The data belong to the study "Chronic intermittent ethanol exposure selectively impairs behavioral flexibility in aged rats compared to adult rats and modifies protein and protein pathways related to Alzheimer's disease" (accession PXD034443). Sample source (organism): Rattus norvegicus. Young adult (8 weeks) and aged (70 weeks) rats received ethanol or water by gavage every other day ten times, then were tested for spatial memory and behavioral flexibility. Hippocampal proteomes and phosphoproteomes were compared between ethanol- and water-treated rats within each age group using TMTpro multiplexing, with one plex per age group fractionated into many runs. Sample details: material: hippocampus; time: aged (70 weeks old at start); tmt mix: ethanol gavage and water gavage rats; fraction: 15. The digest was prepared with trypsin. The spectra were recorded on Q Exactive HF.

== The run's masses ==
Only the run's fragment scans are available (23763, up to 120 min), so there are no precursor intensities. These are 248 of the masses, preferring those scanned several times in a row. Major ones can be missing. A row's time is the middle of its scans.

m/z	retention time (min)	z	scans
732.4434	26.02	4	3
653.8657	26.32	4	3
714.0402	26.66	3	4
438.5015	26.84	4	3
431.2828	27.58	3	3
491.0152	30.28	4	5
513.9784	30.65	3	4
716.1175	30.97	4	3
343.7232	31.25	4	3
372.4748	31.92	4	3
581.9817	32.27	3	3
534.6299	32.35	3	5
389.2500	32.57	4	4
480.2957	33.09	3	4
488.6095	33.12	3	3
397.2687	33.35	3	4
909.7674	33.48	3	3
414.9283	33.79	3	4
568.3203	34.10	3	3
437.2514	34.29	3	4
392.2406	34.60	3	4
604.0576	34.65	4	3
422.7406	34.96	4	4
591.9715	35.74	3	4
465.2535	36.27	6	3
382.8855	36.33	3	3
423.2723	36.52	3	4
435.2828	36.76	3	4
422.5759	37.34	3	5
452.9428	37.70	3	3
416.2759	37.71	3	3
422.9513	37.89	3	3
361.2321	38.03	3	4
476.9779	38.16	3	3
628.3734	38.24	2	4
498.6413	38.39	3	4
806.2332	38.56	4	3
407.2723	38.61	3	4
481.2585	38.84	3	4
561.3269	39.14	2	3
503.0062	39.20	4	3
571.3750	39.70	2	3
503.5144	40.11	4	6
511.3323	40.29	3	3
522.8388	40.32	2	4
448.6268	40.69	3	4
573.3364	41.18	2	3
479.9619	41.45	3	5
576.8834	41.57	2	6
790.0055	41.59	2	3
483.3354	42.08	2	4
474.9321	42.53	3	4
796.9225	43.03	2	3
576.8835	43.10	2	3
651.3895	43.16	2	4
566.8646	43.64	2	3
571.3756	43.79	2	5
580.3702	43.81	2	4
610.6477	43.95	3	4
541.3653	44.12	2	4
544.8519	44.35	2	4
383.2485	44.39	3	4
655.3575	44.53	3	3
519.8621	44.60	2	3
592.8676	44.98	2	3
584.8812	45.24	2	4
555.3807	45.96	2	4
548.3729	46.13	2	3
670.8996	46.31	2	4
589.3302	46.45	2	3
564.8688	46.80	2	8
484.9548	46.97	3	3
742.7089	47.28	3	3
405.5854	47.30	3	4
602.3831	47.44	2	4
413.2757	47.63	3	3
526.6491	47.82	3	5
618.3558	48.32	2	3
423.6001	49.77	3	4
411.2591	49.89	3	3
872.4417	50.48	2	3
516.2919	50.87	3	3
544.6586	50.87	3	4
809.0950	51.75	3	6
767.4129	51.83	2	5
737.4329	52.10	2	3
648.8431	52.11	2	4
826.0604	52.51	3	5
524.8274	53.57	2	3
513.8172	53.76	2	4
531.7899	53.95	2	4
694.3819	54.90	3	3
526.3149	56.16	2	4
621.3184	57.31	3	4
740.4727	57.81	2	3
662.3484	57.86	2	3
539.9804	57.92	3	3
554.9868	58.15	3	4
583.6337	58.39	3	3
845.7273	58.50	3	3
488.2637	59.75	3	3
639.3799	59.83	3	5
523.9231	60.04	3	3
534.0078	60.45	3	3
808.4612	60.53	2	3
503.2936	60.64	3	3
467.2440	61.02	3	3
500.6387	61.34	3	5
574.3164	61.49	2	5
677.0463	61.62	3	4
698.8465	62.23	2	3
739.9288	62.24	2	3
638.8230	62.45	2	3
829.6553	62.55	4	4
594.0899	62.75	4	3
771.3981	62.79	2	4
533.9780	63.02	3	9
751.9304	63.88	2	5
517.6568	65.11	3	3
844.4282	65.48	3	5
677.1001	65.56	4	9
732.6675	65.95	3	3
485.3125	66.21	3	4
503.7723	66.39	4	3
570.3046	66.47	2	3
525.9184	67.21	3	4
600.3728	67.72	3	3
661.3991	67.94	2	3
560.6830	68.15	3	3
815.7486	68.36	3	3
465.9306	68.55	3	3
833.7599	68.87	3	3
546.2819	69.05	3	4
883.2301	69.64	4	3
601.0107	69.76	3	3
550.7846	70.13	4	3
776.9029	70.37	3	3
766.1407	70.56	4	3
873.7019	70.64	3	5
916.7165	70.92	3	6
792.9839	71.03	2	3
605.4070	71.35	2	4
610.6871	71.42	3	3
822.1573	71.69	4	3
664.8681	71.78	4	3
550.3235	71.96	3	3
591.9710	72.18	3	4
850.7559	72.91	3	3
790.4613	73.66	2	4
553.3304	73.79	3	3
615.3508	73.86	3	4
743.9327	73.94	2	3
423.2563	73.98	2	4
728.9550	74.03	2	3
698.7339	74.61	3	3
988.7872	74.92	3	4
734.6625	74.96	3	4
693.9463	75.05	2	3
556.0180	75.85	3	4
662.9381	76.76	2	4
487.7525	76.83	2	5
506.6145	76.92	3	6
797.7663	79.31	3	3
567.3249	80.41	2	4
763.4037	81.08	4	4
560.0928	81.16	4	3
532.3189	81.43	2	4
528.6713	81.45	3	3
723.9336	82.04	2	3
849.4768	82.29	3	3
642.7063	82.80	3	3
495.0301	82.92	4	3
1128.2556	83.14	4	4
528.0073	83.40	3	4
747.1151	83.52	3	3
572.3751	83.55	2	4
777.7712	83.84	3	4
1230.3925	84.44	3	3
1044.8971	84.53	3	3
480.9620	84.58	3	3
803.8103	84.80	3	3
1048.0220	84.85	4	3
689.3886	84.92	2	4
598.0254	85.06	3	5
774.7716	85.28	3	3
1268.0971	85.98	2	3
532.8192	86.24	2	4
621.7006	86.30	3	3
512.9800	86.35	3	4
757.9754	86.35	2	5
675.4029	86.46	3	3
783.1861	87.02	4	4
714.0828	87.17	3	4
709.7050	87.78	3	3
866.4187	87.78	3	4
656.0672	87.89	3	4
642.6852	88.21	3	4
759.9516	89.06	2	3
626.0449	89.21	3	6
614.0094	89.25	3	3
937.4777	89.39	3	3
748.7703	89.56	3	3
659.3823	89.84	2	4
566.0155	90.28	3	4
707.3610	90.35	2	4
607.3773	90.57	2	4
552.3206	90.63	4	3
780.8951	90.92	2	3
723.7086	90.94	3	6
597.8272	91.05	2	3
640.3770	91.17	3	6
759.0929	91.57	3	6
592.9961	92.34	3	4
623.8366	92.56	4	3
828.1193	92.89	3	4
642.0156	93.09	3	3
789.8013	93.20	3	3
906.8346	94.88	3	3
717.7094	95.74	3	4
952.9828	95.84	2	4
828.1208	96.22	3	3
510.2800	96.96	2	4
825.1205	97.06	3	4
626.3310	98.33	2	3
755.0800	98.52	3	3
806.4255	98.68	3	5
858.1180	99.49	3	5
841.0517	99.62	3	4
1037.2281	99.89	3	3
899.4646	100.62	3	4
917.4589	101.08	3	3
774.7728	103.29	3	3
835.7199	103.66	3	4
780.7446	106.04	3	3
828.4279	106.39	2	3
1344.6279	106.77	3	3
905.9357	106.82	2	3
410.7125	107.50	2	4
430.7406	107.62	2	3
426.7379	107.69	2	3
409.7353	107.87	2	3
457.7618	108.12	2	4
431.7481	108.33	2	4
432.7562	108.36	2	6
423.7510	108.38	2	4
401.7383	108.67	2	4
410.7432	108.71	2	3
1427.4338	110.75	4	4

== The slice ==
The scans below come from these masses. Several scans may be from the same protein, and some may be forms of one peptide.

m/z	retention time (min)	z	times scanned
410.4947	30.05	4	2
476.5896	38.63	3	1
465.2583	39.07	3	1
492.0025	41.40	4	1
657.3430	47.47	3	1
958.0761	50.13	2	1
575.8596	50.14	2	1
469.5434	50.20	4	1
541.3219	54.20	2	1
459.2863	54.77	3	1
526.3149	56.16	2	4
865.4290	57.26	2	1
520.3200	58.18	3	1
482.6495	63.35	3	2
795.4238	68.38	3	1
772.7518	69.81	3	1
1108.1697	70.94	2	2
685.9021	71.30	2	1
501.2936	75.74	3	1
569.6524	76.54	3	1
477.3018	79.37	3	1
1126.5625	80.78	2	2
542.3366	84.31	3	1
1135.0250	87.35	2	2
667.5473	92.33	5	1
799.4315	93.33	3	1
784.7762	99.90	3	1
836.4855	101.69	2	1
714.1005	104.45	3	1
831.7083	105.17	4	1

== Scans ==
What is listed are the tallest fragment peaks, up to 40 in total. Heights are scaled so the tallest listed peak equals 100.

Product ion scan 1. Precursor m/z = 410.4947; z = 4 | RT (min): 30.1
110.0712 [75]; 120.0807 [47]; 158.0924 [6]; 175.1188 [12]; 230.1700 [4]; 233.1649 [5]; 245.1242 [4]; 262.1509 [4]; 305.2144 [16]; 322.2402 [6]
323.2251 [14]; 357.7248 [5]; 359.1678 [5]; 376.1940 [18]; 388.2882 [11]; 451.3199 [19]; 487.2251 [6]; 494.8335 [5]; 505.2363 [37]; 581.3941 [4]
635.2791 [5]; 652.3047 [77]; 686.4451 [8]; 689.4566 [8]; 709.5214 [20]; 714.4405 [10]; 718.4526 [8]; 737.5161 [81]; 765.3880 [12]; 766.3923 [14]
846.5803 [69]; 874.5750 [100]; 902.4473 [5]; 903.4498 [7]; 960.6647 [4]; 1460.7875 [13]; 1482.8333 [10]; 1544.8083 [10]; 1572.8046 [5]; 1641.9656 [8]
Peptide: [+304.2071]-K[+304.2071]HLFENSR
Chance of being right: 99%
Protein: Outer mitochondrial transmembrane helix translocase (Atad1, Q505J9)
Explained peaks: 874.5750 b2; 737.5161 b1; 652.3047 y5; 110.0712 imm(H); 846.5803 a2; 120.0807 imm(F); 505.2363 y4; 709.5214 a1; 376.1940 y3; 305.2144 intact tag; 175.1188 y1; 765.3880 y6; 158.0924 y1-NH3; 487.2251 y4-H2O; 635.2791 y5-NH3; 359.1678 y3-NH3; 902.4473 y7; 245.1242 y2-NH3; 262.1509 y2

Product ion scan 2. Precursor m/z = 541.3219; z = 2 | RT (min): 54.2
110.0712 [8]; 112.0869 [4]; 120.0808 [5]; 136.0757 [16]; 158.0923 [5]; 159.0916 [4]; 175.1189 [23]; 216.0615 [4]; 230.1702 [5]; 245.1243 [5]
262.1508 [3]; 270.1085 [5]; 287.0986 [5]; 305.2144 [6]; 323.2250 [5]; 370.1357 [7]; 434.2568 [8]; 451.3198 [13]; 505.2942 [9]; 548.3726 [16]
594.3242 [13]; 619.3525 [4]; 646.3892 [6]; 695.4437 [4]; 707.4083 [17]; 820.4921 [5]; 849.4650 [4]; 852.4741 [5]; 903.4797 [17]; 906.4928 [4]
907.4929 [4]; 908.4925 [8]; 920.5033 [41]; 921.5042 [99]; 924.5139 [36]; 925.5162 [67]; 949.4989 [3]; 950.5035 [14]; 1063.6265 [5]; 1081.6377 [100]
Peptide: [+304.2071]-MGTLLSR
Chance of being right: 85%
Other candidates: [+304.2071]-MASILSR (5%)
More than one sequence is compatible with the scan.
Protein: Tyrosine--tRNA ligase, mitochondrial (Yars2, Q5I0L3)
Explained peaks (best match): 1081.6377 precursor; 175.1189 y1; 707.4083 b4; 594.3242 b3; 646.3892 y6; 305.2144 intact tag; 820.4921 b5; 158.0923 y1-NH3; 245.1243 y2-NH3; 112.0869 imm(R-NH3); 262.1508 y2

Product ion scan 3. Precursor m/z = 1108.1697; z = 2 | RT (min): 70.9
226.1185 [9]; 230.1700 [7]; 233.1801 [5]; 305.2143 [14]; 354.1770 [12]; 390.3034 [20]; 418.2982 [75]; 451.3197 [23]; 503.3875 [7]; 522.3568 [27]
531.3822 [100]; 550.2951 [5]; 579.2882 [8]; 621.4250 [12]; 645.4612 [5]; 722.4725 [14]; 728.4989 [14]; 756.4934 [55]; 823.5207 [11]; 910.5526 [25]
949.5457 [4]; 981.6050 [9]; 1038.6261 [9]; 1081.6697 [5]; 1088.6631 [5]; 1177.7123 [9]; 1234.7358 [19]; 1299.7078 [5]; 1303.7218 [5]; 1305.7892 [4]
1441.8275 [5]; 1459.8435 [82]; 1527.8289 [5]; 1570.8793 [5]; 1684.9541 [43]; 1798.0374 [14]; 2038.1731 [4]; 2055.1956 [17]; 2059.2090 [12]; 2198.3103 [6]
Peptide: [+304.2071]-ILPQPQGAPVSTTVAK[+304.2071]
Chance of being right: 99%
Protein: RIMS-binding protein 2 (Rimbp2, Q9JIR1)
Explained peaks: 531.3822 b2; 1459.8435 y12; 418.2982 b1; 756.4934 b4; 1684.9541 y14; 522.3568 y2; 910.5526 y6; 451.3197 y1; 390.3034 a1; 1234.7358 y10; 1798.0374 y15; 722.4725 y4; 305.2143 intact tag; 728.4989 a4; 621.4250 y3; 354.1770 int(QPQ); 823.5207 y5; 981.6050 b6; 1038.6261 b7; 226.1185 int(PQ); 1177.7123 y9; 579.2882 int(PQPQGA); 503.3875 a2; 550.2951 int(PQGAPV); 1441.8275 y12-H2O; 1570.8793 y13-NH3; 1088.6631 y8-H2O; 1305.7892 b10

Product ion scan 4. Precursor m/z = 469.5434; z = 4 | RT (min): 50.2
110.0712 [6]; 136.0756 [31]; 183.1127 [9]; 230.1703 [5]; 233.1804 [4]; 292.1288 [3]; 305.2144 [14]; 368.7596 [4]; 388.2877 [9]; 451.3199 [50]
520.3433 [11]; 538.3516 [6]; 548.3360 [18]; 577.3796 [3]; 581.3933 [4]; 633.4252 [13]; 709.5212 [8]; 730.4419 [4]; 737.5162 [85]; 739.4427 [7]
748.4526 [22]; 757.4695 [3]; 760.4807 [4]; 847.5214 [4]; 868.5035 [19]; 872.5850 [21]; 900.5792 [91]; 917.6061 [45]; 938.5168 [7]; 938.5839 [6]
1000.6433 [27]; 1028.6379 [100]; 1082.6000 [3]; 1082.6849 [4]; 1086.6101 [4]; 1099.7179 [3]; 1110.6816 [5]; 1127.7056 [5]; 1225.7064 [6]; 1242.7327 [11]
Peptide: [+304.2071]-K[+304.2071]YQVDLS[-18.0106]K[+304.2071]
Chance of being right: 70%
Protein: Sodium/potassium-transporting ATPase subunit alpha-2 (Atp1a2, P06686), if the peptide is right
Explained peaks: 1028.6379 b3; 900.5792 b2; 737.5162 b1; 451.3199 y1; 136.0756 imm(Y); 1000.6433 a3; 748.4526 y4; 872.5850 a2; 305.2144 intact tag; 633.4252 y3; 1242.7327 b5; 520.3433 y2; 183.1127 int(LS[-18.0106]); 709.5212 a1; 1225.7064 b5-NH3; 1110.6816 b4-NH3; 1127.7056 b4; 847.5214 y5; 730.4419 y4-H2O; 1099.7179 a4; 292.1288 int(YQ)

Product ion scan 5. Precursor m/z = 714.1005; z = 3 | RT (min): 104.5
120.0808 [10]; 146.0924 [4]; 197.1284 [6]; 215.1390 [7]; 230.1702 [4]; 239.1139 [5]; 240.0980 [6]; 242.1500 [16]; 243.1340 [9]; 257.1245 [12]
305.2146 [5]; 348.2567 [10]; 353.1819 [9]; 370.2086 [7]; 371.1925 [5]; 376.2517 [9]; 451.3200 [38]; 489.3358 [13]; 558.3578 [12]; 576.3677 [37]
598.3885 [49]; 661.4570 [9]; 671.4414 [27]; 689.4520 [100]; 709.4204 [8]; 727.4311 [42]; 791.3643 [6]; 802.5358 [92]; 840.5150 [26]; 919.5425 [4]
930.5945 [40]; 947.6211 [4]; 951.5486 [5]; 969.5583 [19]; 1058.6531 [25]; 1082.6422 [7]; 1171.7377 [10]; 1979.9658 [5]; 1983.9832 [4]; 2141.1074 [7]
Peptide: [+304.2071]-AISILQQLEIEFK[+304.2071]
Chance of being right: 99%
Protein: Eukaryotic initiation factor 4A-II (Eif4a2, Q5RKI1)
Explained peaks: 689.4520 b4; 802.5358 b5; 598.3885 y2; 727.4311 y3; 930.5945 b6; 451.3200 y1; 576.3677 b3; 671.4414 b4-H2O; 840.5150 y4; 1058.6531 b7; 969.5583 y5; 242.1500 int(LQ); 489.3358 b2; 257.1245 int(QQ); 558.3578 b3-H2O; 1171.7377 b8; 120.0808 imm(F); 348.2567 a1; 243.1340 int(LE); 376.2517 b1; 353.1819 int(QLE-H2O); 661.4570 a4; 709.4204 y3-H2O; 215.1390 int(LE-CO); 1082.6422 y6; 370.2086 int(LQQ); 305.2146 intact tag; 951.5486 y5-H2O; 371.1925 int(QLE)

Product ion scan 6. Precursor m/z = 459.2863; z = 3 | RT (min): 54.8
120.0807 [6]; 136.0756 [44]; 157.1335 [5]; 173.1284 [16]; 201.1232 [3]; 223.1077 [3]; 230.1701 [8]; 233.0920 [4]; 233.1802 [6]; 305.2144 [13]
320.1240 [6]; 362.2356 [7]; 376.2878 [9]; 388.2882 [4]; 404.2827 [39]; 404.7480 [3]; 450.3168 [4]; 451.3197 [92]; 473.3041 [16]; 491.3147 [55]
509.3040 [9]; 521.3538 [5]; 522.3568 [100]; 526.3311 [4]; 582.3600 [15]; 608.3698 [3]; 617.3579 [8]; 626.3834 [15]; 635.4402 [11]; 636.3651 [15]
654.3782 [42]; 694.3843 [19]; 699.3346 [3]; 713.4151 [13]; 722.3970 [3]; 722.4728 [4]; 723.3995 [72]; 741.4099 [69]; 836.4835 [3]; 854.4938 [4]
Peptide: [+304.2071]-VSYSLAK[+304.2071]
Chance of being right: 99%
Protein: Golgi apparatus protein 1 (Glg1, Q62638)
Explained peaks: 522.3568 y2; 451.3197 y1; 723.3995 b4-H2O; 741.4099 b4; 491.3147 b2; 136.0756 imm(Y); 654.3782 b3; 404.2827 b1; 173.1284 int(SL-CO); 473.3041 b2-H2O; 636.3651 b3-H2O; 626.3834 a3; 305.2144 intact tag; 713.4151 a4; 635.4402 y3; 376.2878 a1; 854.4938 b5; 722.4728 y4; 201.1232 int(SL); 836.4835 b5-H2O

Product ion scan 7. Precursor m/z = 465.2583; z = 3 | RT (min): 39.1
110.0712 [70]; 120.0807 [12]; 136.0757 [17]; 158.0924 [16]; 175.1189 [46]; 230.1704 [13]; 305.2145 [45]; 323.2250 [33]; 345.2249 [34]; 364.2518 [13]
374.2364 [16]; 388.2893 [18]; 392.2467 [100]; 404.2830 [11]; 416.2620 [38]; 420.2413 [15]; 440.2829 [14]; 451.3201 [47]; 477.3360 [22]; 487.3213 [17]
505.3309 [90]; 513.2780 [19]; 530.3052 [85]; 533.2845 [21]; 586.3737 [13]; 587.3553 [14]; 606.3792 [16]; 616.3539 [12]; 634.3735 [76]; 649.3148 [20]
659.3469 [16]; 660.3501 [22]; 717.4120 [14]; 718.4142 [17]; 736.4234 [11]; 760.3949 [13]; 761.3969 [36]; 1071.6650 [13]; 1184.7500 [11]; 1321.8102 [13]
Peptide: [+304.2071]-SLETENAGLR
Chance of being right: 99%
Protein: Prelamin-A/C (Lmna, P48679)
Explained peaks: 392.2467 b1; 505.3309 b2; 530.3052 y5; 634.3735 b3; 175.1189 y1; 305.2145 intact tag; 416.2620 y4; 345.2249 y3; 477.3360 a2; 513.2780 y5-NH3; 487.3213 b2-H2O; 606.3792 a3; 659.3469 y6; 158.0924 y1-NH3; 717.4120 b4-H2O; 364.2518 a1; 760.3949 y7

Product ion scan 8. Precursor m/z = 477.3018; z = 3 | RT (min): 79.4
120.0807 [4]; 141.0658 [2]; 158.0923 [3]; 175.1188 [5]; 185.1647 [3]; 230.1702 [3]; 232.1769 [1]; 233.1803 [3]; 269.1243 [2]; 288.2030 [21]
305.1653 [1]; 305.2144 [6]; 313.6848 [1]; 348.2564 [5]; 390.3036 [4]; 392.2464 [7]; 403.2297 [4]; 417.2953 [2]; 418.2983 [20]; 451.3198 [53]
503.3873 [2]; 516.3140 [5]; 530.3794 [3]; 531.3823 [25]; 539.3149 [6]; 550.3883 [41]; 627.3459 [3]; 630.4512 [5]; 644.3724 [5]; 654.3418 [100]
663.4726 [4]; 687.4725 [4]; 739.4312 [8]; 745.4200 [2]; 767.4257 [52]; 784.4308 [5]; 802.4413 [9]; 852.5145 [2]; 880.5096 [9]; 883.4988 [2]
Peptide: [+304.2071]-SFDLLVK[+304.2071]
Chance of being right: 99%
Protein: Calcyclin-binding protein (Cacybp, Q6AYK6)
Explained peaks: 654.3418 b3; 451.3198 y1; 767.4257 b4; 550.3883 y2; 880.5096 b5; 739.4312 a4; 392.2464 b1; 539.3149 b2; 305.2144 intact tag; 663.4726 y3; 120.0807 imm(F); 852.5145 a5

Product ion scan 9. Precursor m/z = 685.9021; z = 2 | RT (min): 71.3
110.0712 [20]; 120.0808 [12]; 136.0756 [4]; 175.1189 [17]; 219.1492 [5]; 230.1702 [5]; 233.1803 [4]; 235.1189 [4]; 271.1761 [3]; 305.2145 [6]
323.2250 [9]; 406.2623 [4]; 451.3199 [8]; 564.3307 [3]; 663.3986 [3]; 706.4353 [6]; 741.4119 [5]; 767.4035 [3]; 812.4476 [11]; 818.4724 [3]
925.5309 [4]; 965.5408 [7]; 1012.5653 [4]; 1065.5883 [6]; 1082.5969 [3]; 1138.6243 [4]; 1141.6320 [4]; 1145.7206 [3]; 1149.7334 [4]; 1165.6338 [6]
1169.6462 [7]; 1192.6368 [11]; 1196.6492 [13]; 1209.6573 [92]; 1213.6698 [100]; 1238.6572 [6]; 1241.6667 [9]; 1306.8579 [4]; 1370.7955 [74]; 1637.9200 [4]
Peptide: [+304.2071]-TFSTALSALR
Chance of being right: 99%
Protein: NBAS subunit of NRZ tethering complex (Nbas, F1M0U5)
Explained peaks: 1370.7955 precursor; 175.1189 y1; 120.0808 imm(F); 812.4476 b5; 965.5408 y9; 1065.5883 b8-H2O; 305.2145 intact tag; 741.4119 b4; 406.2623 b1; 925.5309 b6; 1012.5653 b7; 271.1761 y2-NH3; 818.4724 y8

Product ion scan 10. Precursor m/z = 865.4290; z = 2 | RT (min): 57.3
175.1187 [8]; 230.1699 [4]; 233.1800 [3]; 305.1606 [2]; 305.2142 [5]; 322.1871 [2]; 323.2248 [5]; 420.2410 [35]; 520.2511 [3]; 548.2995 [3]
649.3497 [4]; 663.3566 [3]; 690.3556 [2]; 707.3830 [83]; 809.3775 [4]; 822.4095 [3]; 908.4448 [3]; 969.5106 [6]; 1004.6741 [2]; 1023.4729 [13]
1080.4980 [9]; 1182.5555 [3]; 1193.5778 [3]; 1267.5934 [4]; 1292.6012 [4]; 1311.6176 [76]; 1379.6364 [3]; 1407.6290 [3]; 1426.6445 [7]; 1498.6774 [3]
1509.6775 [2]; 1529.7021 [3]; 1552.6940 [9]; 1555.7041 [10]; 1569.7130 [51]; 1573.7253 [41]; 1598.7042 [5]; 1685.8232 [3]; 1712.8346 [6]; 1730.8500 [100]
Peptide: [+304.2071]-N[+0.9840]GATC[+57.0215]VDGLNTFR
Chance of being right: 99%
Protein: Versican core protein (Fragments) (Vcan, Q9ERB4)
Explained peaks: 707.3830 y6; 420.2410 b1; 1023.4729 b7; 1080.4980 b8; 175.1187 y1; 305.2142 intact tag; 809.3775 b5; 1292.6012 y12-H2O; 649.3497 b4; 822.4095 y7; 908.4448 b6; 520.2511 y4-NH3; 1182.5555 y10; 548.2995 b3; 1193.5778 b9; 322.1871 y2; 305.1606 y2-NH3; 690.3556 y6-NH3

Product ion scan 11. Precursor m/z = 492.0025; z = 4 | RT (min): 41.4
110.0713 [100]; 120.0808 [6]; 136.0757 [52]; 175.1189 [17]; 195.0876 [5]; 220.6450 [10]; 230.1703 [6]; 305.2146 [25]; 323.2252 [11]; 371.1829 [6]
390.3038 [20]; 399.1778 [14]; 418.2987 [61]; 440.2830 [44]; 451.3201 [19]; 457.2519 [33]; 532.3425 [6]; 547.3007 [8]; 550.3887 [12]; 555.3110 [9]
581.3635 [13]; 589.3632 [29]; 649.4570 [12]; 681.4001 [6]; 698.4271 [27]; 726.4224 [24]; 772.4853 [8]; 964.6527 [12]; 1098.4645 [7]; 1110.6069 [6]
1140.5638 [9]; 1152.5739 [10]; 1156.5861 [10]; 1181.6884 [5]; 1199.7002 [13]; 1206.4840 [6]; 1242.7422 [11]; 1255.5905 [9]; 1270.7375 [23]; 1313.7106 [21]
Peptide: [+304.2071]-IYEDGDDDMK[+304.2071]R
Chance of being right: 99%
Protein: Calcyclin-binding protein (Cacybp, Q6AYK6)
Explained peaks: 418.2987 b1; 136.0757 imm(Y); 305.2146 intact tag; 390.3038 a1; 175.1189 y1; 581.3635 b2; 1140.5638 y7; 1255.5905 y8

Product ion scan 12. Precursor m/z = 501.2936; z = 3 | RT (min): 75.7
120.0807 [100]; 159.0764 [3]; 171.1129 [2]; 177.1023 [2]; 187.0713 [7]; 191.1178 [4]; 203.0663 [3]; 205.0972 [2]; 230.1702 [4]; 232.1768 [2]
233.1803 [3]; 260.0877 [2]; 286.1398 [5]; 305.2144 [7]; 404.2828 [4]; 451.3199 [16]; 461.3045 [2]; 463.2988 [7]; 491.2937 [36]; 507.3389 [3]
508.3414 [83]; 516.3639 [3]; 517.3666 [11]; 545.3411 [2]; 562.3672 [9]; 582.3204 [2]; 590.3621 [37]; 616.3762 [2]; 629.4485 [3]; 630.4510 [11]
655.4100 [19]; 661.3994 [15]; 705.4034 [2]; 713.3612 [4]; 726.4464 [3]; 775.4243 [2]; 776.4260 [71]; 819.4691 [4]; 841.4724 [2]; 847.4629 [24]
Peptide: [+304.2071]-WVADAFGK[+304.2071]
Chance of being right: 99%
Protein: H(+)/Cl(-) exchange transporter 4 (Clcn4, P51794)
Explained peaks: 120.0807 imm(F); 508.3414 y2; 776.4260 b4; 590.3621 b2; 491.2937 b1; 847.4629 b5; 655.4100 y3; 451.3199 y1; 661.3994 b3; 562.3672 a2; 463.2988 a1; 305.2144 intact tag; 187.0713 int(AD); 286.1398 int(VAD); 819.4691 a5; 726.4464 y4; 159.0764 int(AD-CO); 171.1129 int(VA); 841.4724 y5; 205.0972 int(FG); 177.1023 int(FG-CO)

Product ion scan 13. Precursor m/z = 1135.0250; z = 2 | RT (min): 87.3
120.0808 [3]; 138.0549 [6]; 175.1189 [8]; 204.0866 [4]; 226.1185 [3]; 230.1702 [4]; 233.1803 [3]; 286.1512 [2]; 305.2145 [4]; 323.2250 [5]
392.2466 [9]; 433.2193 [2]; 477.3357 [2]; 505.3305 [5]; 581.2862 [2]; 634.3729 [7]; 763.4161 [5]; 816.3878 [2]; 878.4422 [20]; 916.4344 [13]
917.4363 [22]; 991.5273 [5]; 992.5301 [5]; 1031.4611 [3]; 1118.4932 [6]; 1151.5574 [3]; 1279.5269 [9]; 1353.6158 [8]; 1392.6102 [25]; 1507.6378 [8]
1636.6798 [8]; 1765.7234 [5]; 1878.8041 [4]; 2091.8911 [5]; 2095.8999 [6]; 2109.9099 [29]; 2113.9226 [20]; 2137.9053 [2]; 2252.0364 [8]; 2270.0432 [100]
Peptide: [+304.2071]-SLEEDIC[+57.0215]SDTSFMFQR
Chance of being right: 99%
Protein: Annexin (Anxa4, A6IAZ2)
Explained peaks: 878.4422 b5; 916.4344 y7; 392.2466 b1; 1353.6158 b9; 175.1189 y1; 634.3729 b3; 1118.4932 y9; 992.5301 b6 isotope; 505.3305 b2; 991.5273 b6; 763.4161 b4; 305.2145 intact tag; 120.0808 imm(F); 1151.5574 b7; 1031.4611 y8; 581.2862 y4; 433.2193 y3-NH3; 286.1512 y2-NH3; 477.3357 a2

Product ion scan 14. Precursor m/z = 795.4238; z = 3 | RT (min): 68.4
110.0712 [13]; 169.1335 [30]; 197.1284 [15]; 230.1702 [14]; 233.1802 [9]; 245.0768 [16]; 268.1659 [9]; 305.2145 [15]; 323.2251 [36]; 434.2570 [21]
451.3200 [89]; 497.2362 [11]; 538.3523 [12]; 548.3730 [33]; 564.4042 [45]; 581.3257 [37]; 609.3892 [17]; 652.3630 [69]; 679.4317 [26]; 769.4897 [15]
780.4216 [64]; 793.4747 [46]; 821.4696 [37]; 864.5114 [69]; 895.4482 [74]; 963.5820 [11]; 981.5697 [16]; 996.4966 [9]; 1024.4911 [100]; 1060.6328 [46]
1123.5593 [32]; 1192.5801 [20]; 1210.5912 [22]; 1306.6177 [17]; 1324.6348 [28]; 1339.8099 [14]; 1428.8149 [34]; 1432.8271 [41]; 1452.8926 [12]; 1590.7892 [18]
Peptide: [+304.2071]-EFAQDEVSNPVANDIK[+304.2071]
Chance of being right: 99%
Protein: Ubiquitin carboxyl-terminal hydrolase 54 (Usp54, Q6IE24)
Explained peaks: 1024.4911 b6; 451.3200 y1; 895.4482 b5; 652.3630 b3; 864.5114 y5; 780.4216 b4; 1060.6328 y7; 793.4747 y4; 564.4042 y2; 581.3257 b2; 1123.5593 b7; 169.1335 int(PV-CO); 1324.6348 b9; 679.4317 y3; 1210.5912 b8; 434.2570 b1; 1192.5801 b8-H2O; 1306.6177 b9-H2O; 245.0768 int(DE); 197.1284 int(PV); 305.2145 intact tag; 497.2362 int(PVAND); 963.5820 y6; 268.1659 int(PVA); 996.4966 a6

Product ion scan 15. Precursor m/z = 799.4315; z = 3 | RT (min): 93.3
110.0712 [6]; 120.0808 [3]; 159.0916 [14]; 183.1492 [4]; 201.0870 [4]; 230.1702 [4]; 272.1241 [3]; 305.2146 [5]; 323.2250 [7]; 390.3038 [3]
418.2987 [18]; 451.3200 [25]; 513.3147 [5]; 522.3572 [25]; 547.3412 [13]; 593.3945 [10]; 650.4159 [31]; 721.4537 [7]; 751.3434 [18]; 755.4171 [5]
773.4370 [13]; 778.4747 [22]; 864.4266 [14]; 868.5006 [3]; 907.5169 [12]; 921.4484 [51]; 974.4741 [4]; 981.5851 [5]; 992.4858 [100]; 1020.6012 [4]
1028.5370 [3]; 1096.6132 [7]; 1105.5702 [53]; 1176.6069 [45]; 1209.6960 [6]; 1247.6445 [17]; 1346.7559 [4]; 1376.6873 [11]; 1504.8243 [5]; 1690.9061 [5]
Peptide: [+304.2071]-DDTDLGALAAEIEGAGAAK[+304.2071]
Chance of being right: 99%
Protein: Eukaryotic translation initiation factor 5B (Eif5b, B2GUV7)
Explained peaks: 992.4858 b7; 1105.5702 b8; 921.4484 b6; 1176.6069 b9; 650.4159 y4; 451.3200 y1; 522.3572 y2; 778.4747 y6; 751.3434 b4; 1247.6445 b10; 864.4266 b5; 907.5169 y7; 1376.6873 b11; 593.3945 y3; 721.4537 y5; 305.2146 intact tag; 974.4741 b7-H2O; 1020.6012 y8; 201.0870 int(AE); 272.1241 int(AAE)

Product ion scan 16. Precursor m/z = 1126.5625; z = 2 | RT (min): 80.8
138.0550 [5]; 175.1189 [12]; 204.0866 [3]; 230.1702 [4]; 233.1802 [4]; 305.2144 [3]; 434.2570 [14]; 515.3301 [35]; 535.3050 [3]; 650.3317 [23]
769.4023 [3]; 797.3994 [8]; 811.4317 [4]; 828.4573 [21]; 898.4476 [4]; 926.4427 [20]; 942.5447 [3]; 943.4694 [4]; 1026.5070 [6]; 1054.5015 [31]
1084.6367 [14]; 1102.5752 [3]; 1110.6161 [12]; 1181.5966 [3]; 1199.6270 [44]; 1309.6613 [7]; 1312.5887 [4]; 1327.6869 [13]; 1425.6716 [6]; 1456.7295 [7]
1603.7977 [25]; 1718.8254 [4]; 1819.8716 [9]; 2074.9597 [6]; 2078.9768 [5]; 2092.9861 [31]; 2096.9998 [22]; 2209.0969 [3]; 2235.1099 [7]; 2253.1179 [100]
Peptide: [+304.2071]-ETDFEQPC[+57.0215]LPTDNLLR
Chance of being right: 99%
Protein: Ubiquitin carboxyl-terminal hydrolase 10 (Usp10, Q3KR59)
Explained peaks: 515.3301 y4; 1054.5015 b6; 650.3317 b3; 828.4573 y7; 926.4427 b5; 434.2570 b1; 175.1189 y1; 797.3994 b4; 1309.6613 y11-NH3; 1026.5070 a6; 898.4476 a5; 811.4317 y7-NH3; 305.2144 intact tag; 1181.5966 y10-NH3; 535.3050 b2; 769.4023 a4

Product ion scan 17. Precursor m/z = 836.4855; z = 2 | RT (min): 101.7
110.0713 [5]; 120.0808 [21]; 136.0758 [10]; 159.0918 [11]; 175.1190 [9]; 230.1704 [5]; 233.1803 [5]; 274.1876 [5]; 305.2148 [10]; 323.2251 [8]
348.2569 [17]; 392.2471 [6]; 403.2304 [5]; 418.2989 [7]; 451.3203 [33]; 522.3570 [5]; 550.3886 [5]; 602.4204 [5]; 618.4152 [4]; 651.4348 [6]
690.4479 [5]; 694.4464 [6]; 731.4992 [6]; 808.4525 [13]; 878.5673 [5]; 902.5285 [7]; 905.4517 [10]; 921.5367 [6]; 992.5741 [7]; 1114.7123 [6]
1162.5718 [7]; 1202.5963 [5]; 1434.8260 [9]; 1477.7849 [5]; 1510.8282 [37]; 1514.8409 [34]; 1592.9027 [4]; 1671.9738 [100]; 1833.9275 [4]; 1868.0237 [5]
Peptide: [+304.2071]-SLLIFIYDEVR
Chance of being right: 95%
Protein: Sodium/potassium-transporting ATPase subunit alpha-2 (Atp1a2, P06686)
Explained peaks: 1671.9738 precursor; 120.0808 imm(F); 136.0758 imm(Y); 305.2148 intact tag; 175.1190 y1; 392.2471 b1; 731.4992 b4; 403.2304 y3; 878.5673 b5; 274.1876 y2; 618.4152 b3

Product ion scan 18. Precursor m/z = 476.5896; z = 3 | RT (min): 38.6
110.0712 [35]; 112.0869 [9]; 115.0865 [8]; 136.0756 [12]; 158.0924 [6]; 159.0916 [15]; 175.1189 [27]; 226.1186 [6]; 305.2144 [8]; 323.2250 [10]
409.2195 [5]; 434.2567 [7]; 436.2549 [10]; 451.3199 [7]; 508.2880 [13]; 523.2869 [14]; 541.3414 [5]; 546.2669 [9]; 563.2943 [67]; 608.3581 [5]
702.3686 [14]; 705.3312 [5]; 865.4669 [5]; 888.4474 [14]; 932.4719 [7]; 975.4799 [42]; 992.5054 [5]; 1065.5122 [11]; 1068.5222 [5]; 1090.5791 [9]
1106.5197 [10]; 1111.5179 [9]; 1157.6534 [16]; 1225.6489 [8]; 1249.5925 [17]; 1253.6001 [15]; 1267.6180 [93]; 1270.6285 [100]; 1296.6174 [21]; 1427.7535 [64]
Peptide: [+304.2071]-MSWRPQYR
Chance of being right: 99%
Protein: Coronin (Coro2b, F1LMV9)
Explained peaks: 563.2943 y4; 1427.7535 precursor; 975.4799 y7-NH3; 175.1189 y1; 159.0916 imm(W); 523.2869 b2; 702.3686 y5-NH3; 888.4474 y6-NH3; 136.0756 imm(Y); 436.2549 b1; 1090.5791 b6; 112.0869 imm(R-NH3); 546.2669 y4-NH3; 305.2144 intact tag; 158.0924 y1-NH3; 865.4669 b4; 992.5054 y7

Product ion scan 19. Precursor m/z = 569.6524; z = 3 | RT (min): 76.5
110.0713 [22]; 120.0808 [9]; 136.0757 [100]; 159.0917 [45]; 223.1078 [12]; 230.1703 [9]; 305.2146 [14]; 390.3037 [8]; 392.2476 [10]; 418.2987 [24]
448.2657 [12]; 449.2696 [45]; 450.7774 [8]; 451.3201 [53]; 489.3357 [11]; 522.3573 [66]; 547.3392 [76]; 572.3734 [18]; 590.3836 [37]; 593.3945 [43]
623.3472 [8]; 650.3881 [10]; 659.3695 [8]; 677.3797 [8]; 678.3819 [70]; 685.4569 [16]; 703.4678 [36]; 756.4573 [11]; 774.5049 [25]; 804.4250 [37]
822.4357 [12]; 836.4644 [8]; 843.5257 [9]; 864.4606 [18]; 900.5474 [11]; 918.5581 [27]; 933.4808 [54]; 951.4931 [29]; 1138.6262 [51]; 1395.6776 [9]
Peptide: [+304.2071]-IEMWSYAAK[+304.2071]
Chance of being right: 99%
Protein: Golgi apparatus protein 1 (Glg1, Q62638)
Explained peaks: 136.0757 imm(Y); 547.3392 b2; 678.3819 b3; 522.3573 y2; 933.4808 b5-H2O; 451.3201 y1; 159.0917 imm(W); 593.3945 y3; 951.4931 b5; 418.2987 b1; 864.4606 b4; 305.2146 intact tag; 756.4573 y4; 650.3881 a3; 390.3037 a1; 836.4644 a4

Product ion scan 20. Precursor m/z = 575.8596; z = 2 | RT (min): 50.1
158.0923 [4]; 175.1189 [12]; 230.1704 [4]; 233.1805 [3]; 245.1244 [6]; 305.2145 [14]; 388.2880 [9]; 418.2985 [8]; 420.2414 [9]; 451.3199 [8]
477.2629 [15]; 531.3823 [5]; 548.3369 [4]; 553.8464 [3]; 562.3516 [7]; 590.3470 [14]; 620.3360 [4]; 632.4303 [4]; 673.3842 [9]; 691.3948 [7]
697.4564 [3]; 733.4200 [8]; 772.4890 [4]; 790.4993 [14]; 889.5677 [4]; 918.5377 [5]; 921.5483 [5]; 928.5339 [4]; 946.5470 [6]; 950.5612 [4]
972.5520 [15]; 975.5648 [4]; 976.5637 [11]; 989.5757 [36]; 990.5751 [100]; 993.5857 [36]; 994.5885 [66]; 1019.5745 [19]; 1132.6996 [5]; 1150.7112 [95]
Peptide: [+304.2071]-LLTTGVSR
Chance of being right: 90%
Protein: Coronin (Coro2b, F1LMV9)
Explained peaks: 1150.7112 precursor; 790.4993 b5; 305.2145 intact tag; 175.1189 y1; 733.4200 y7; 418.2985 b1; 245.1244 y2-NH3; 531.3823 b2; 889.5677 b6; 632.4303 b3; 158.0923 y1-NH3; 620.3360 y6; 772.4890 b5-H2O

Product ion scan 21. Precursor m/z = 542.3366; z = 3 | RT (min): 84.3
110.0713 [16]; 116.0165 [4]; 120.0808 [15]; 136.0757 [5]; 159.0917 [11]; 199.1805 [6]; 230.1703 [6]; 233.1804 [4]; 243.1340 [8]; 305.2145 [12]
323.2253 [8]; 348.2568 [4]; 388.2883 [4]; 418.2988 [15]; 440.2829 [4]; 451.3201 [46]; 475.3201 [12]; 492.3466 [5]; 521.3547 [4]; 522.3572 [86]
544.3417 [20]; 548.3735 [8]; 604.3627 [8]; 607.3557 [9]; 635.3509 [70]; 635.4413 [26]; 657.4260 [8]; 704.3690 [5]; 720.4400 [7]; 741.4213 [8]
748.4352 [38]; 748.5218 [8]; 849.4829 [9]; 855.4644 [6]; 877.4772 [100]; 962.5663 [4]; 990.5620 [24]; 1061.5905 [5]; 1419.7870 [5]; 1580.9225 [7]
Peptide: [+304.2071]-LGC[+57.0215]LELIAK[+304.2071]
Chance of being right: 99%
Protein: UDP-N-acetylglucosamine--peptide N-acetylglucosaminyltransferase 110 kDa subunit (Ogt, P56558)
Explained peaks: 877.4772 b5; 522.3572 y2; 635.3509 b3; 451.3201 y1; 748.4352 b4; 635.4413 y3; 990.5620 b6; 418.2988 b1; 475.3201 b2; 305.2145 intact tag; 607.3557 a3; 849.4829 a5; 748.5218 y4; 243.1340 int(LE); 720.4400 a4; 962.5663 a6

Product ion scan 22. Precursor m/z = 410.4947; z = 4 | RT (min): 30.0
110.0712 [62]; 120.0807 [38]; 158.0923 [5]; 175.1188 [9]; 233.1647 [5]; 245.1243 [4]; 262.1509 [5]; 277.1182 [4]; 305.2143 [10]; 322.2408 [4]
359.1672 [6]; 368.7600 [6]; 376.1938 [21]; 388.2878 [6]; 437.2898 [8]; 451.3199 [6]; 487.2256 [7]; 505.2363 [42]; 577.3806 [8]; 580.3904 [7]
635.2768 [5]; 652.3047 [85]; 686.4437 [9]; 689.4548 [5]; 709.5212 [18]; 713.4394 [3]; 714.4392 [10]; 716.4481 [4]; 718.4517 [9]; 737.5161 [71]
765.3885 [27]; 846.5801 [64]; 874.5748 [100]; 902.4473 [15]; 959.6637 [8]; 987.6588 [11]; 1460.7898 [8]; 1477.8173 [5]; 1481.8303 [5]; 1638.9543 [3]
The same precursor as scan 1 and at about the same time. The peaks in common include that scan's b2, y1, y2, y3, y4, y5, y6 and y7.
Peptide: [+304.2071]-K[+304.2071]HLFENSR
Chance of being right: 99%
Protein: Outer mitochondrial transmembrane helix translocase (Atad1, Q505J9)
Explained peaks: 874.5748 b2; 652.3047 y5; 737.5161 b1; 846.5801 a2; 110.0712 imm(H); 505.2363 y4; 120.0807 imm(F); 765.3885 y6; 376.1938 y3; 709.5212 a1; 902.4473 y7; 987.6588 b3; 305.2143 intact tag; 175.1188 y1; 959.6637 a3; 487.2256 y4-H2O; 359.1672 y3-NH3; 158.0923 y1-NH3; 635.2768 y5-NH3; 262.1509 y2; 245.1243 y2-NH3; 277.1182 int(FE); 1638.9543 precursor

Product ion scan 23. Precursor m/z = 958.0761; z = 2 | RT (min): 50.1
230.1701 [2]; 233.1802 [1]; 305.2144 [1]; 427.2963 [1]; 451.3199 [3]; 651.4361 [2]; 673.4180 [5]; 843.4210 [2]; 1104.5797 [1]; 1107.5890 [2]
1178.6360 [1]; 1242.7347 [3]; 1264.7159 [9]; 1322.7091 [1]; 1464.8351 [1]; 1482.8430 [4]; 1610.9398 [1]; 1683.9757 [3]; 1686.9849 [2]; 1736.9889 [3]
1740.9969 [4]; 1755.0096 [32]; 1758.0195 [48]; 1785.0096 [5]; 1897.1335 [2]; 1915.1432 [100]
Peptide: [+304.2071]-K[+304.2071]YQVDLSK[+304.2071] with a sodium ion in place of a proton (+21.982 Da) (unlocalised)
Chance of being right: 40%
Protein: Sodium/potassium-transporting ATPase subunit alpha-2 (Atp1a2, P06686), if the peptide is right
Explained peaks: 1915.1432 precursor; 1264.7159 b5; 451.3199 y1; 651.4361 y3; 1178.6360 y7; 305.2144 intact tag; 1464.8351 b7

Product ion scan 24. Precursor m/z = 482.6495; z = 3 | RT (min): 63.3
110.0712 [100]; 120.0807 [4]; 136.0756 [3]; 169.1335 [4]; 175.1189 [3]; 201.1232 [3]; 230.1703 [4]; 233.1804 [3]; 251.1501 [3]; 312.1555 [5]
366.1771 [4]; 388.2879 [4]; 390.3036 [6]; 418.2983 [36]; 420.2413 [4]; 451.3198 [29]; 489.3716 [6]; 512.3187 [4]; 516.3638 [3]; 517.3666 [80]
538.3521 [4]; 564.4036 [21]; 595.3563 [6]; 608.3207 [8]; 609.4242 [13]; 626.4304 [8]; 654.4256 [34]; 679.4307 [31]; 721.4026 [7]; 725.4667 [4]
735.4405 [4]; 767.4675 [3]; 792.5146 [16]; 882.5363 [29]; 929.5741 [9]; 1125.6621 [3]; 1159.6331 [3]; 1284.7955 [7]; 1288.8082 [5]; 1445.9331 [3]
Peptide: [+304.2071]-LVHLDLK[+304.2071]
Chance of being right: 50%
Other candidates: [+304.2071]-IVHLDLK[+304.2071] (50%)
These differ only by I and L, which have the same mass.
Protein: Serine/threonine-protein kinase 17B (Stk17b, Q91XS8)
Explained peaks (best match): 110.0712 imm(H); 517.3666 b2; 418.2983 b1; 654.4256 b3; 679.4307 y3; 451.3198 y1; 882.5363 b5; 564.4036 y2; 792.5146 y4; 929.5741 y5; 626.4304 a3; 489.3716 a2; 390.3036 a1; 366.1771 int(HLD); 251.1501 int(HL); 1445.9331 precursor

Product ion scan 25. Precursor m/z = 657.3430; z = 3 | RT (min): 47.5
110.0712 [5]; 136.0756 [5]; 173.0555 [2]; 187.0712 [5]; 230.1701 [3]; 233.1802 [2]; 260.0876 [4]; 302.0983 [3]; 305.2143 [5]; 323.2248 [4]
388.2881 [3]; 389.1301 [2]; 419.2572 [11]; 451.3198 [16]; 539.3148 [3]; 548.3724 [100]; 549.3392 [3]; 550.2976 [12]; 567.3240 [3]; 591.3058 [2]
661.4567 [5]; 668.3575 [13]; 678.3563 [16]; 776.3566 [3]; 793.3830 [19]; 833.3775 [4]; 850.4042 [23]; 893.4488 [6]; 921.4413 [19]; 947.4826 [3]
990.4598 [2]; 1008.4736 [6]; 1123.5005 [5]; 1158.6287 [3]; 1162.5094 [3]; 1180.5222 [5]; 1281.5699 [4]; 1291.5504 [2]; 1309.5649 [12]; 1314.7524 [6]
Peptide: [+304.2071]-NMQDGASDGEIPK[+304.2071]
Chance of being right: 99%
Protein: Katanin p60 ATPase-containing subunit A-like 1 (Katnal1, Q5XIK7)
Explained peaks: 548.3724 y2; 850.4042 b5; 921.4413 b6; 793.3830 b4; 451.3198 y1; 678.3563 b3; 1309.5649 b10; 550.2976 b2; 419.2572 b1; 1008.4736 b7; 893.4488 a6; 1123.5005 b8; 1180.5222 b9; 187.0712 int(GE); 305.2143 intact tag; 661.4567 y3; 833.3775 b5-NH3; 260.0876 int(SDG); 1281.5699 a10; 776.3566 b4-NH3; 1162.5094 b9-H2O; 302.0983 int(DGE); 990.4598 b7-H2O; 1291.5504 b10-H2O; 389.1301 int(SDGE); 173.0555 int(DG)

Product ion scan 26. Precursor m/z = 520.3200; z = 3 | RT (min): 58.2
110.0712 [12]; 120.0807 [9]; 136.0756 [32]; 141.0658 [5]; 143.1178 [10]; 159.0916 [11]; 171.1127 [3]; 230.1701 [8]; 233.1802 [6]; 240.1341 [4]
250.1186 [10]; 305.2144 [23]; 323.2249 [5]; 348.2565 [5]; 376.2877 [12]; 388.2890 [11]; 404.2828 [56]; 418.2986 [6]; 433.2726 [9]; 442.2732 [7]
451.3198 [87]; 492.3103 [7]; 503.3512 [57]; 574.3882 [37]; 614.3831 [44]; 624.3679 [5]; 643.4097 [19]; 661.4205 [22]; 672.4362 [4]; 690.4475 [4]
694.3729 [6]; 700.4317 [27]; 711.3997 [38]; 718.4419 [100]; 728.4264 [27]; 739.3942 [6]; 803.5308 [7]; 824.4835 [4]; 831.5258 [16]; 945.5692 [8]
Peptide: [+304.2071]-VVASGLNYK[+304.2071]
Chance of being right: 99%
Protein: NBAS subunit of NRZ tethering complex (Nbas, F1M0U5)
Explained peaks: 718.4419 b5; 451.3198 y1; 503.3512 b2; 404.2828 b1; 614.3831 y2; 711.3997 y3-NH3; 574.3882 b3; 136.0756 imm(Y); 728.4264 y3; 700.4317 b5-H2O; 305.2144 intact tag; 661.4205 b4; 643.4097 b4-H2O; 831.5258 b6; 376.2877 a1; 143.1178 int(VA-CO); 945.5692 b7; 803.5308 a6; 690.4475 a5; 824.4835 y4-NH3; 171.1127 int(VA)

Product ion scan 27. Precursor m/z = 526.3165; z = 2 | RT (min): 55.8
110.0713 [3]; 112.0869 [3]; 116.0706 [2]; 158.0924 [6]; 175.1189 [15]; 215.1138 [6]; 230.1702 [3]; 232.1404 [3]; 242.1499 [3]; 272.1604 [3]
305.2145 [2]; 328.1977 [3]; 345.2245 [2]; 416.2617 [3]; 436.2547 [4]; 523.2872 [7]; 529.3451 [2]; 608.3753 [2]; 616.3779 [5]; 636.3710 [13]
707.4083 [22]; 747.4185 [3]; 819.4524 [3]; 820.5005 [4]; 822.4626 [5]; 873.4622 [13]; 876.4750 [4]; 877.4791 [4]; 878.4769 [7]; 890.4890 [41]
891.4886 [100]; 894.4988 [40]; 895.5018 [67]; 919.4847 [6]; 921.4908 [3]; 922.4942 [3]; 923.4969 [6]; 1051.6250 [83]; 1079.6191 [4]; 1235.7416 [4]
Peptide: [+304.2071]-MSLALGR
Chance of being right: 99%
Protein: RIMS-binding protein 2 (Rimbp2, Q9JIR1)
Explained peaks: 1051.6250 precursor; 707.4083 b4; 175.1189 y1; 636.3710 b3; 523.2872 b2; 158.0924 y1-NH3; 215.1138 y2-NH3; 616.3779 y6; 436.2547 b1; 112.0869 imm(R-NH3); 328.1977 y3-NH3; 232.1404 y2; 416.2617 y4; 608.3753 a3; 305.2145 intact tag; 529.3451 y5; 345.2245 y3

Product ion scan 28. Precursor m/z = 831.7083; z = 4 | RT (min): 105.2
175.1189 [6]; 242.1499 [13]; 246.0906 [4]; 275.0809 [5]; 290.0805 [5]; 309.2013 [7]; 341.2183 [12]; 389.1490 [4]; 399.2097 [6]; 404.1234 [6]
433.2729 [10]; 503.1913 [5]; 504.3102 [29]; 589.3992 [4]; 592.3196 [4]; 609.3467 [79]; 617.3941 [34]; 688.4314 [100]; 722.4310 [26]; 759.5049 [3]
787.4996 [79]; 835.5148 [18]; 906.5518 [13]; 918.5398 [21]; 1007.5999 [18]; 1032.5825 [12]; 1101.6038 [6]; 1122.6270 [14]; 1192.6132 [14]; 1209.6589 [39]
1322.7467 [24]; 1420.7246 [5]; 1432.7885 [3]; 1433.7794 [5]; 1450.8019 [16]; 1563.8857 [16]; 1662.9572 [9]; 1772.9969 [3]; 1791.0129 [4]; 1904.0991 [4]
Peptide: [+304.2071]-QALAVMNC[+57.0215]EVLQVLQLSDTAIIPISHR
Chance of being right: 99%
Protein: Coronin-7 (Coro7, O35828)
Explained peaks: 688.4314 b4; 787.4996 b5; 609.3467 y5; 1209.6589 y11; 617.3941 b3; 504.3102 b2; 722.4310 y6; 1322.7467 y12; 918.5398 b6; 1007.5999 y9; 835.5148 y7; 1450.8019 y13; 1563.8857 y14; 1192.6132 b8; 1122.6270 y10; 906.5518 y8; 242.1499 int(LQ); 341.2183 int(VLQ); 1032.5825 b7; 433.2729 b1; 1662.9572 y15; 404.1234 int(NC[+57.0215]E); 175.1189 y1; 399.2097 y3; 275.0809 int(NC[+57.0215]); 1420.7246 b10; 1433.7794 y13-NH3; 290.0805 int(C[+57.0215]E); 503.1913 int(NC[+57.0215]EV); 1791.0129 y16; 246.0906 int(MN); 592.3196 y5-NH3; 389.1490 int(C[+57.0215]EV); 1904.0991 y17; 589.3992 a3; 759.5049 a5; 1772.9969 y16-H2O; 1432.7885 y13-H2O

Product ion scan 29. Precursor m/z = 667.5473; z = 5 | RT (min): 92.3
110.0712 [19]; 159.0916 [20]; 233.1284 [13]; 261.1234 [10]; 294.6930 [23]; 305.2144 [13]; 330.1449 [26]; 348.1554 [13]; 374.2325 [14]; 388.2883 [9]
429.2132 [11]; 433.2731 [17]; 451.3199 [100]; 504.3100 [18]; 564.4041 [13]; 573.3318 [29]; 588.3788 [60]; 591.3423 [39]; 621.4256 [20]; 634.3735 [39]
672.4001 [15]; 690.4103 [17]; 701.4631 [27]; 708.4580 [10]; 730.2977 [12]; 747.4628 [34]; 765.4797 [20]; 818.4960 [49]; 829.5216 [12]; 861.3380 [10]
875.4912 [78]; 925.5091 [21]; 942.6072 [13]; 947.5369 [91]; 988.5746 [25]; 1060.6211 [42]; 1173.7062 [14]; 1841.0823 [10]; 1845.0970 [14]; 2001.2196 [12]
Peptide: [+304.2071]-QASVGAGIPYSVPAWSC[+57.0215]QMIC[+57.0215]GSGLK[+304.2071] at M+1
Chance of being right: 90%
Protein: Acetyl-CoA acetyltransferase, cytosolic (Acat2, Q5XI22)
Explained peaks: 451.3199 y1; 875.4912 b7; 591.3423 b3; 747.4628 y5-H2O; 573.3318 b3-H2O; 330.1449 int(PYS-H2O); 988.5746 b8; 925.5091 y6; 621.4256 y3; 765.4797 y5; 159.0916 imm(W); 504.3100 b2; 433.2731 b1; 690.4103 b4; 672.4001 b4-H2O; 305.2144 intact tag; 233.1284 int(PY-CO); 564.4041 y2; 348.1554 int(PYS); 730.2977 int(PAWSC[+57.0215]Q); 261.1234 int(PY); 708.4580 y4

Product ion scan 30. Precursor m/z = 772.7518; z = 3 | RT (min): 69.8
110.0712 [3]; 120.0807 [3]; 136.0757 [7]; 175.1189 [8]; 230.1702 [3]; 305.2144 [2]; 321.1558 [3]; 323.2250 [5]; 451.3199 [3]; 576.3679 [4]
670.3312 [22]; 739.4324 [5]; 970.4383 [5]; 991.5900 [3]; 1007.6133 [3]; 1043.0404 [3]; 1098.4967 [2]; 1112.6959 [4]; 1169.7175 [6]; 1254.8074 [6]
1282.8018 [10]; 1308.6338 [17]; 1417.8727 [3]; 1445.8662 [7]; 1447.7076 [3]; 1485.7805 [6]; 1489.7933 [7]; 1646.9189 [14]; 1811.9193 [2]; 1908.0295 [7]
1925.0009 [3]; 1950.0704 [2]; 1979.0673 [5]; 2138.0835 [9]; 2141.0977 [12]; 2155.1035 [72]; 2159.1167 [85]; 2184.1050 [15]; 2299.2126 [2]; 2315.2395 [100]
Peptide: [+304.2071]-SLAYLRPLQGQDFGGAYR
Chance of being right: 99%
Protein: NBAS subunit of NRZ tethering complex (Nbas, F1M0U5)
Explained peaks: 670.3312 y6; 1308.6338 y12; 1646.9189 b12; 175.1189 y1; 136.0757 imm(Y); 1908.0295 b15; 739.4324 b4; 1979.0673 b16; 970.4383 y9; 576.3679 b3; 1447.7076 y13-NH3; 120.0807 imm(F); 991.5900 b6-NH3; 1925.0009 y17; 321.1558 y2-NH3; 1098.4967 y10; 1811.9193 y16; 305.2144 intact tag

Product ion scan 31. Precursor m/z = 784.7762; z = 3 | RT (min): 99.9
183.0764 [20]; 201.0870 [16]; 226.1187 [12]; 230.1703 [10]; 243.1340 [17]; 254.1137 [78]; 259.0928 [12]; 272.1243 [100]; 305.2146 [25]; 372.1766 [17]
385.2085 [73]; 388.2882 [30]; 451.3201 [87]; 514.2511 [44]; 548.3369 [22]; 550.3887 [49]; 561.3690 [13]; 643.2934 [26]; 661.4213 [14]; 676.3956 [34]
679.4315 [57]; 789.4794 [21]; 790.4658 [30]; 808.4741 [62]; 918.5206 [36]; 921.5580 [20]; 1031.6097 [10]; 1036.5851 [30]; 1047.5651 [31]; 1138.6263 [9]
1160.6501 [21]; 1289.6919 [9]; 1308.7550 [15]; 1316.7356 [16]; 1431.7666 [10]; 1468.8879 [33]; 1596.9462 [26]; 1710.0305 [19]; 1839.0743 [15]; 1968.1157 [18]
Peptide: [+42.0106]-ASALEELQK[+304.2071]DLEEVK[+304.2071]
Chance of being right: 99%
Protein: Calcyclin-binding protein (Cacybp, Q6AYK6)
Explained peaks: 272.1243 b3; 451.3201 y1; 254.1137 b3-H2O; 385.2085 b4; 808.4741 y4; 679.4315 y3; 550.3887 y2; 514.2511 b5; 676.3956 int(QK[+304.2071]D); 1468.8879 y7; 1036.5851 y6; 790.4658 y4-H2O; 1596.9462 y8; 643.2934 b6; 305.2146 intact tag; 548.3369 int(K[+304.2071]D); 789.4794 int(LQK[+304.2071]D); 183.0764 b2-H2O; 921.5580 y5; 1710.0305 y9; 1968.1157 y11; 372.1766 int(LEE); 243.1340 int(LE); 201.0870 b2; 1316.7356 b9; 1839.0743 y10; 661.4213 y3-H2O; 561.3690 int(QK[+304.2071]); 259.0928 int(EE); 1431.7666 b10

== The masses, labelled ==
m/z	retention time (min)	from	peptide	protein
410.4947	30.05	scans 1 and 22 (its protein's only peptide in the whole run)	[+304.2071]-K[+304.2071]HLFENSR	Atad1 (rests on one peptide)
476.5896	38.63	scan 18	[+304.2071]-MSWRPQYR	Coro2b
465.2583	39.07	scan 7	[+304.2071]-SLETENAGLR	Lmna
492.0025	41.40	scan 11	[+304.2071]-IYEDGDDDMK[+304.2071]R	Cacybp
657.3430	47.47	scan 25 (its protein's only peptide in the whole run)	[+304.2071]-NMQDGASDGEIPK[+304.2071]	Katnal1 (rests on one peptide)
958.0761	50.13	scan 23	[+304.2071]-K[+304.2071]YQVDLSK[+304.2071] with a sodium ion in place of a proton (+21.982 Da) (unlocalised) (only a guess)	Atp1a2, if the peptide is right
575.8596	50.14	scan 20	[+304.2071]-LLTTGVSR	Coro2b
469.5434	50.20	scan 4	[+304.2071]-K[+304.2071]YQVDLS[-18.0106]K[+304.2071] (uncertain)	Atp1a2, if the peptide is right
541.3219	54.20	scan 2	[+304.2071]-MGTLLSR	Yars2
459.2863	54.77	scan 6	[+304.2071]-VSYSLAK[+304.2071]	Glg1
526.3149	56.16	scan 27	[+304.2071]-MSLALGR	Rimbp2
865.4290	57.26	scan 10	[+304.2071]-N[+0.9840]GATC[+57.0215]VDGLNTFR	Vcan
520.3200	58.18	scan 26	[+304.2071]-VVASGLNYK[+304.2071]	Nbas
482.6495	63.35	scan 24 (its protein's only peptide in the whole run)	[+304.2071]-LVHLDLK[+304.2071] (I or L uncertain)	Stk17b (rests on one peptide)
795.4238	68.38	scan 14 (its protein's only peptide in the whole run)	[+304.2071]-EFAQDEVSNPVANDIK[+304.2071]	Usp54 (rests on one peptide)
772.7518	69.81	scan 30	[+304.2071]-SLAYLRPLQGQDFGGAYR	Nbas
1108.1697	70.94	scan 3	[+304.2071]-ILPQPQGAPVSTTVAK[+304.2071]	Rimbp2
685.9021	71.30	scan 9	[+304.2071]-TFSTALSALR	Nbas
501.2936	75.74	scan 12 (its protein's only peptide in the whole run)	[+304.2071]-WVADAFGK[+304.2071]	Clcn4 (rests on one peptide)
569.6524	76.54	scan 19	[+304.2071]-IEMWSYAAK[+304.2071]	Glg1
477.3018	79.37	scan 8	[+304.2071]-SFDLLVK[+304.2071]	Cacybp
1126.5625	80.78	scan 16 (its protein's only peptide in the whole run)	[+304.2071]-ETDFEQPC[+57.0215]LPTDNLLR	Usp10 (rests on one peptide)
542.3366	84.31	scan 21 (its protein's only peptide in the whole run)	[+304.2071]-LGC[+57.0215]LELIAK[+304.2071]	Ogt (rests on one peptide)
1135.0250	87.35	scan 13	[+304.2071]-SLEEDIC[+57.0215]SDTSFMFQR	Anxa4
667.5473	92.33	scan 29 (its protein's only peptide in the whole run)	[+304.2071]-QASVGAGIPYSVPAWSC[+57.0215]QMIC[+57.0215]GSGLK[+304.2071] at M+1	Acat2 (rests on one peptide)
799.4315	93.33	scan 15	[+304.2071]-DDTDLGALAAEIEGAGAAK[+304.2071]	Eif5b
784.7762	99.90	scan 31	[+42.0106]-ASALEELQK[+304.2071]DLEEVK[+304.2071]	Cacybp
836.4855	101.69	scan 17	[+304.2071]-SLLIFIYDEVR	Atp1a2
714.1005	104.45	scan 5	[+304.2071]-AISILQQLEIEFK[+304.2071]	Eif4a2
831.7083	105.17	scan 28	[+304.2071]-QALAVMNC[+57.0215]EVLQVLQLSDTAIIPISHR	Coro7

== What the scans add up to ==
- Scans 3 and 27: 2 peptides of RIMS-binding protein 2 (Rimbp2, Q9JIR1). These scans cover residues 339-345 and 652-667 of its 1049 residues.
- Scans 6 and 19: 2 peptides of Golgi apparatus protein 1 (Glg1, Q62638). These scans cover residues 360-366 and 1108-1116 of its 1171 residues.
- Scans 8, 11 and 31: 3 peptides of Calcyclin-binding protein (Cacybp, Q6AYK6). These scans cover residues 2-16, 113-119 and 199-209 of its 229 residues.
- Scans 9, 26 and 30: 3 peptides of NBAS subunit of NRZ tethering complex (Nbas, F1M0U5). These scans cover residues 1474-1491, 1815-1823 and 2381-2390 of its 2393 residues.
- Scans 18 and 20: 2 peptides of Coronin (Coro2b, F1LMV9). These scans cover residues 6-13 and 237-244 of its 480 residues.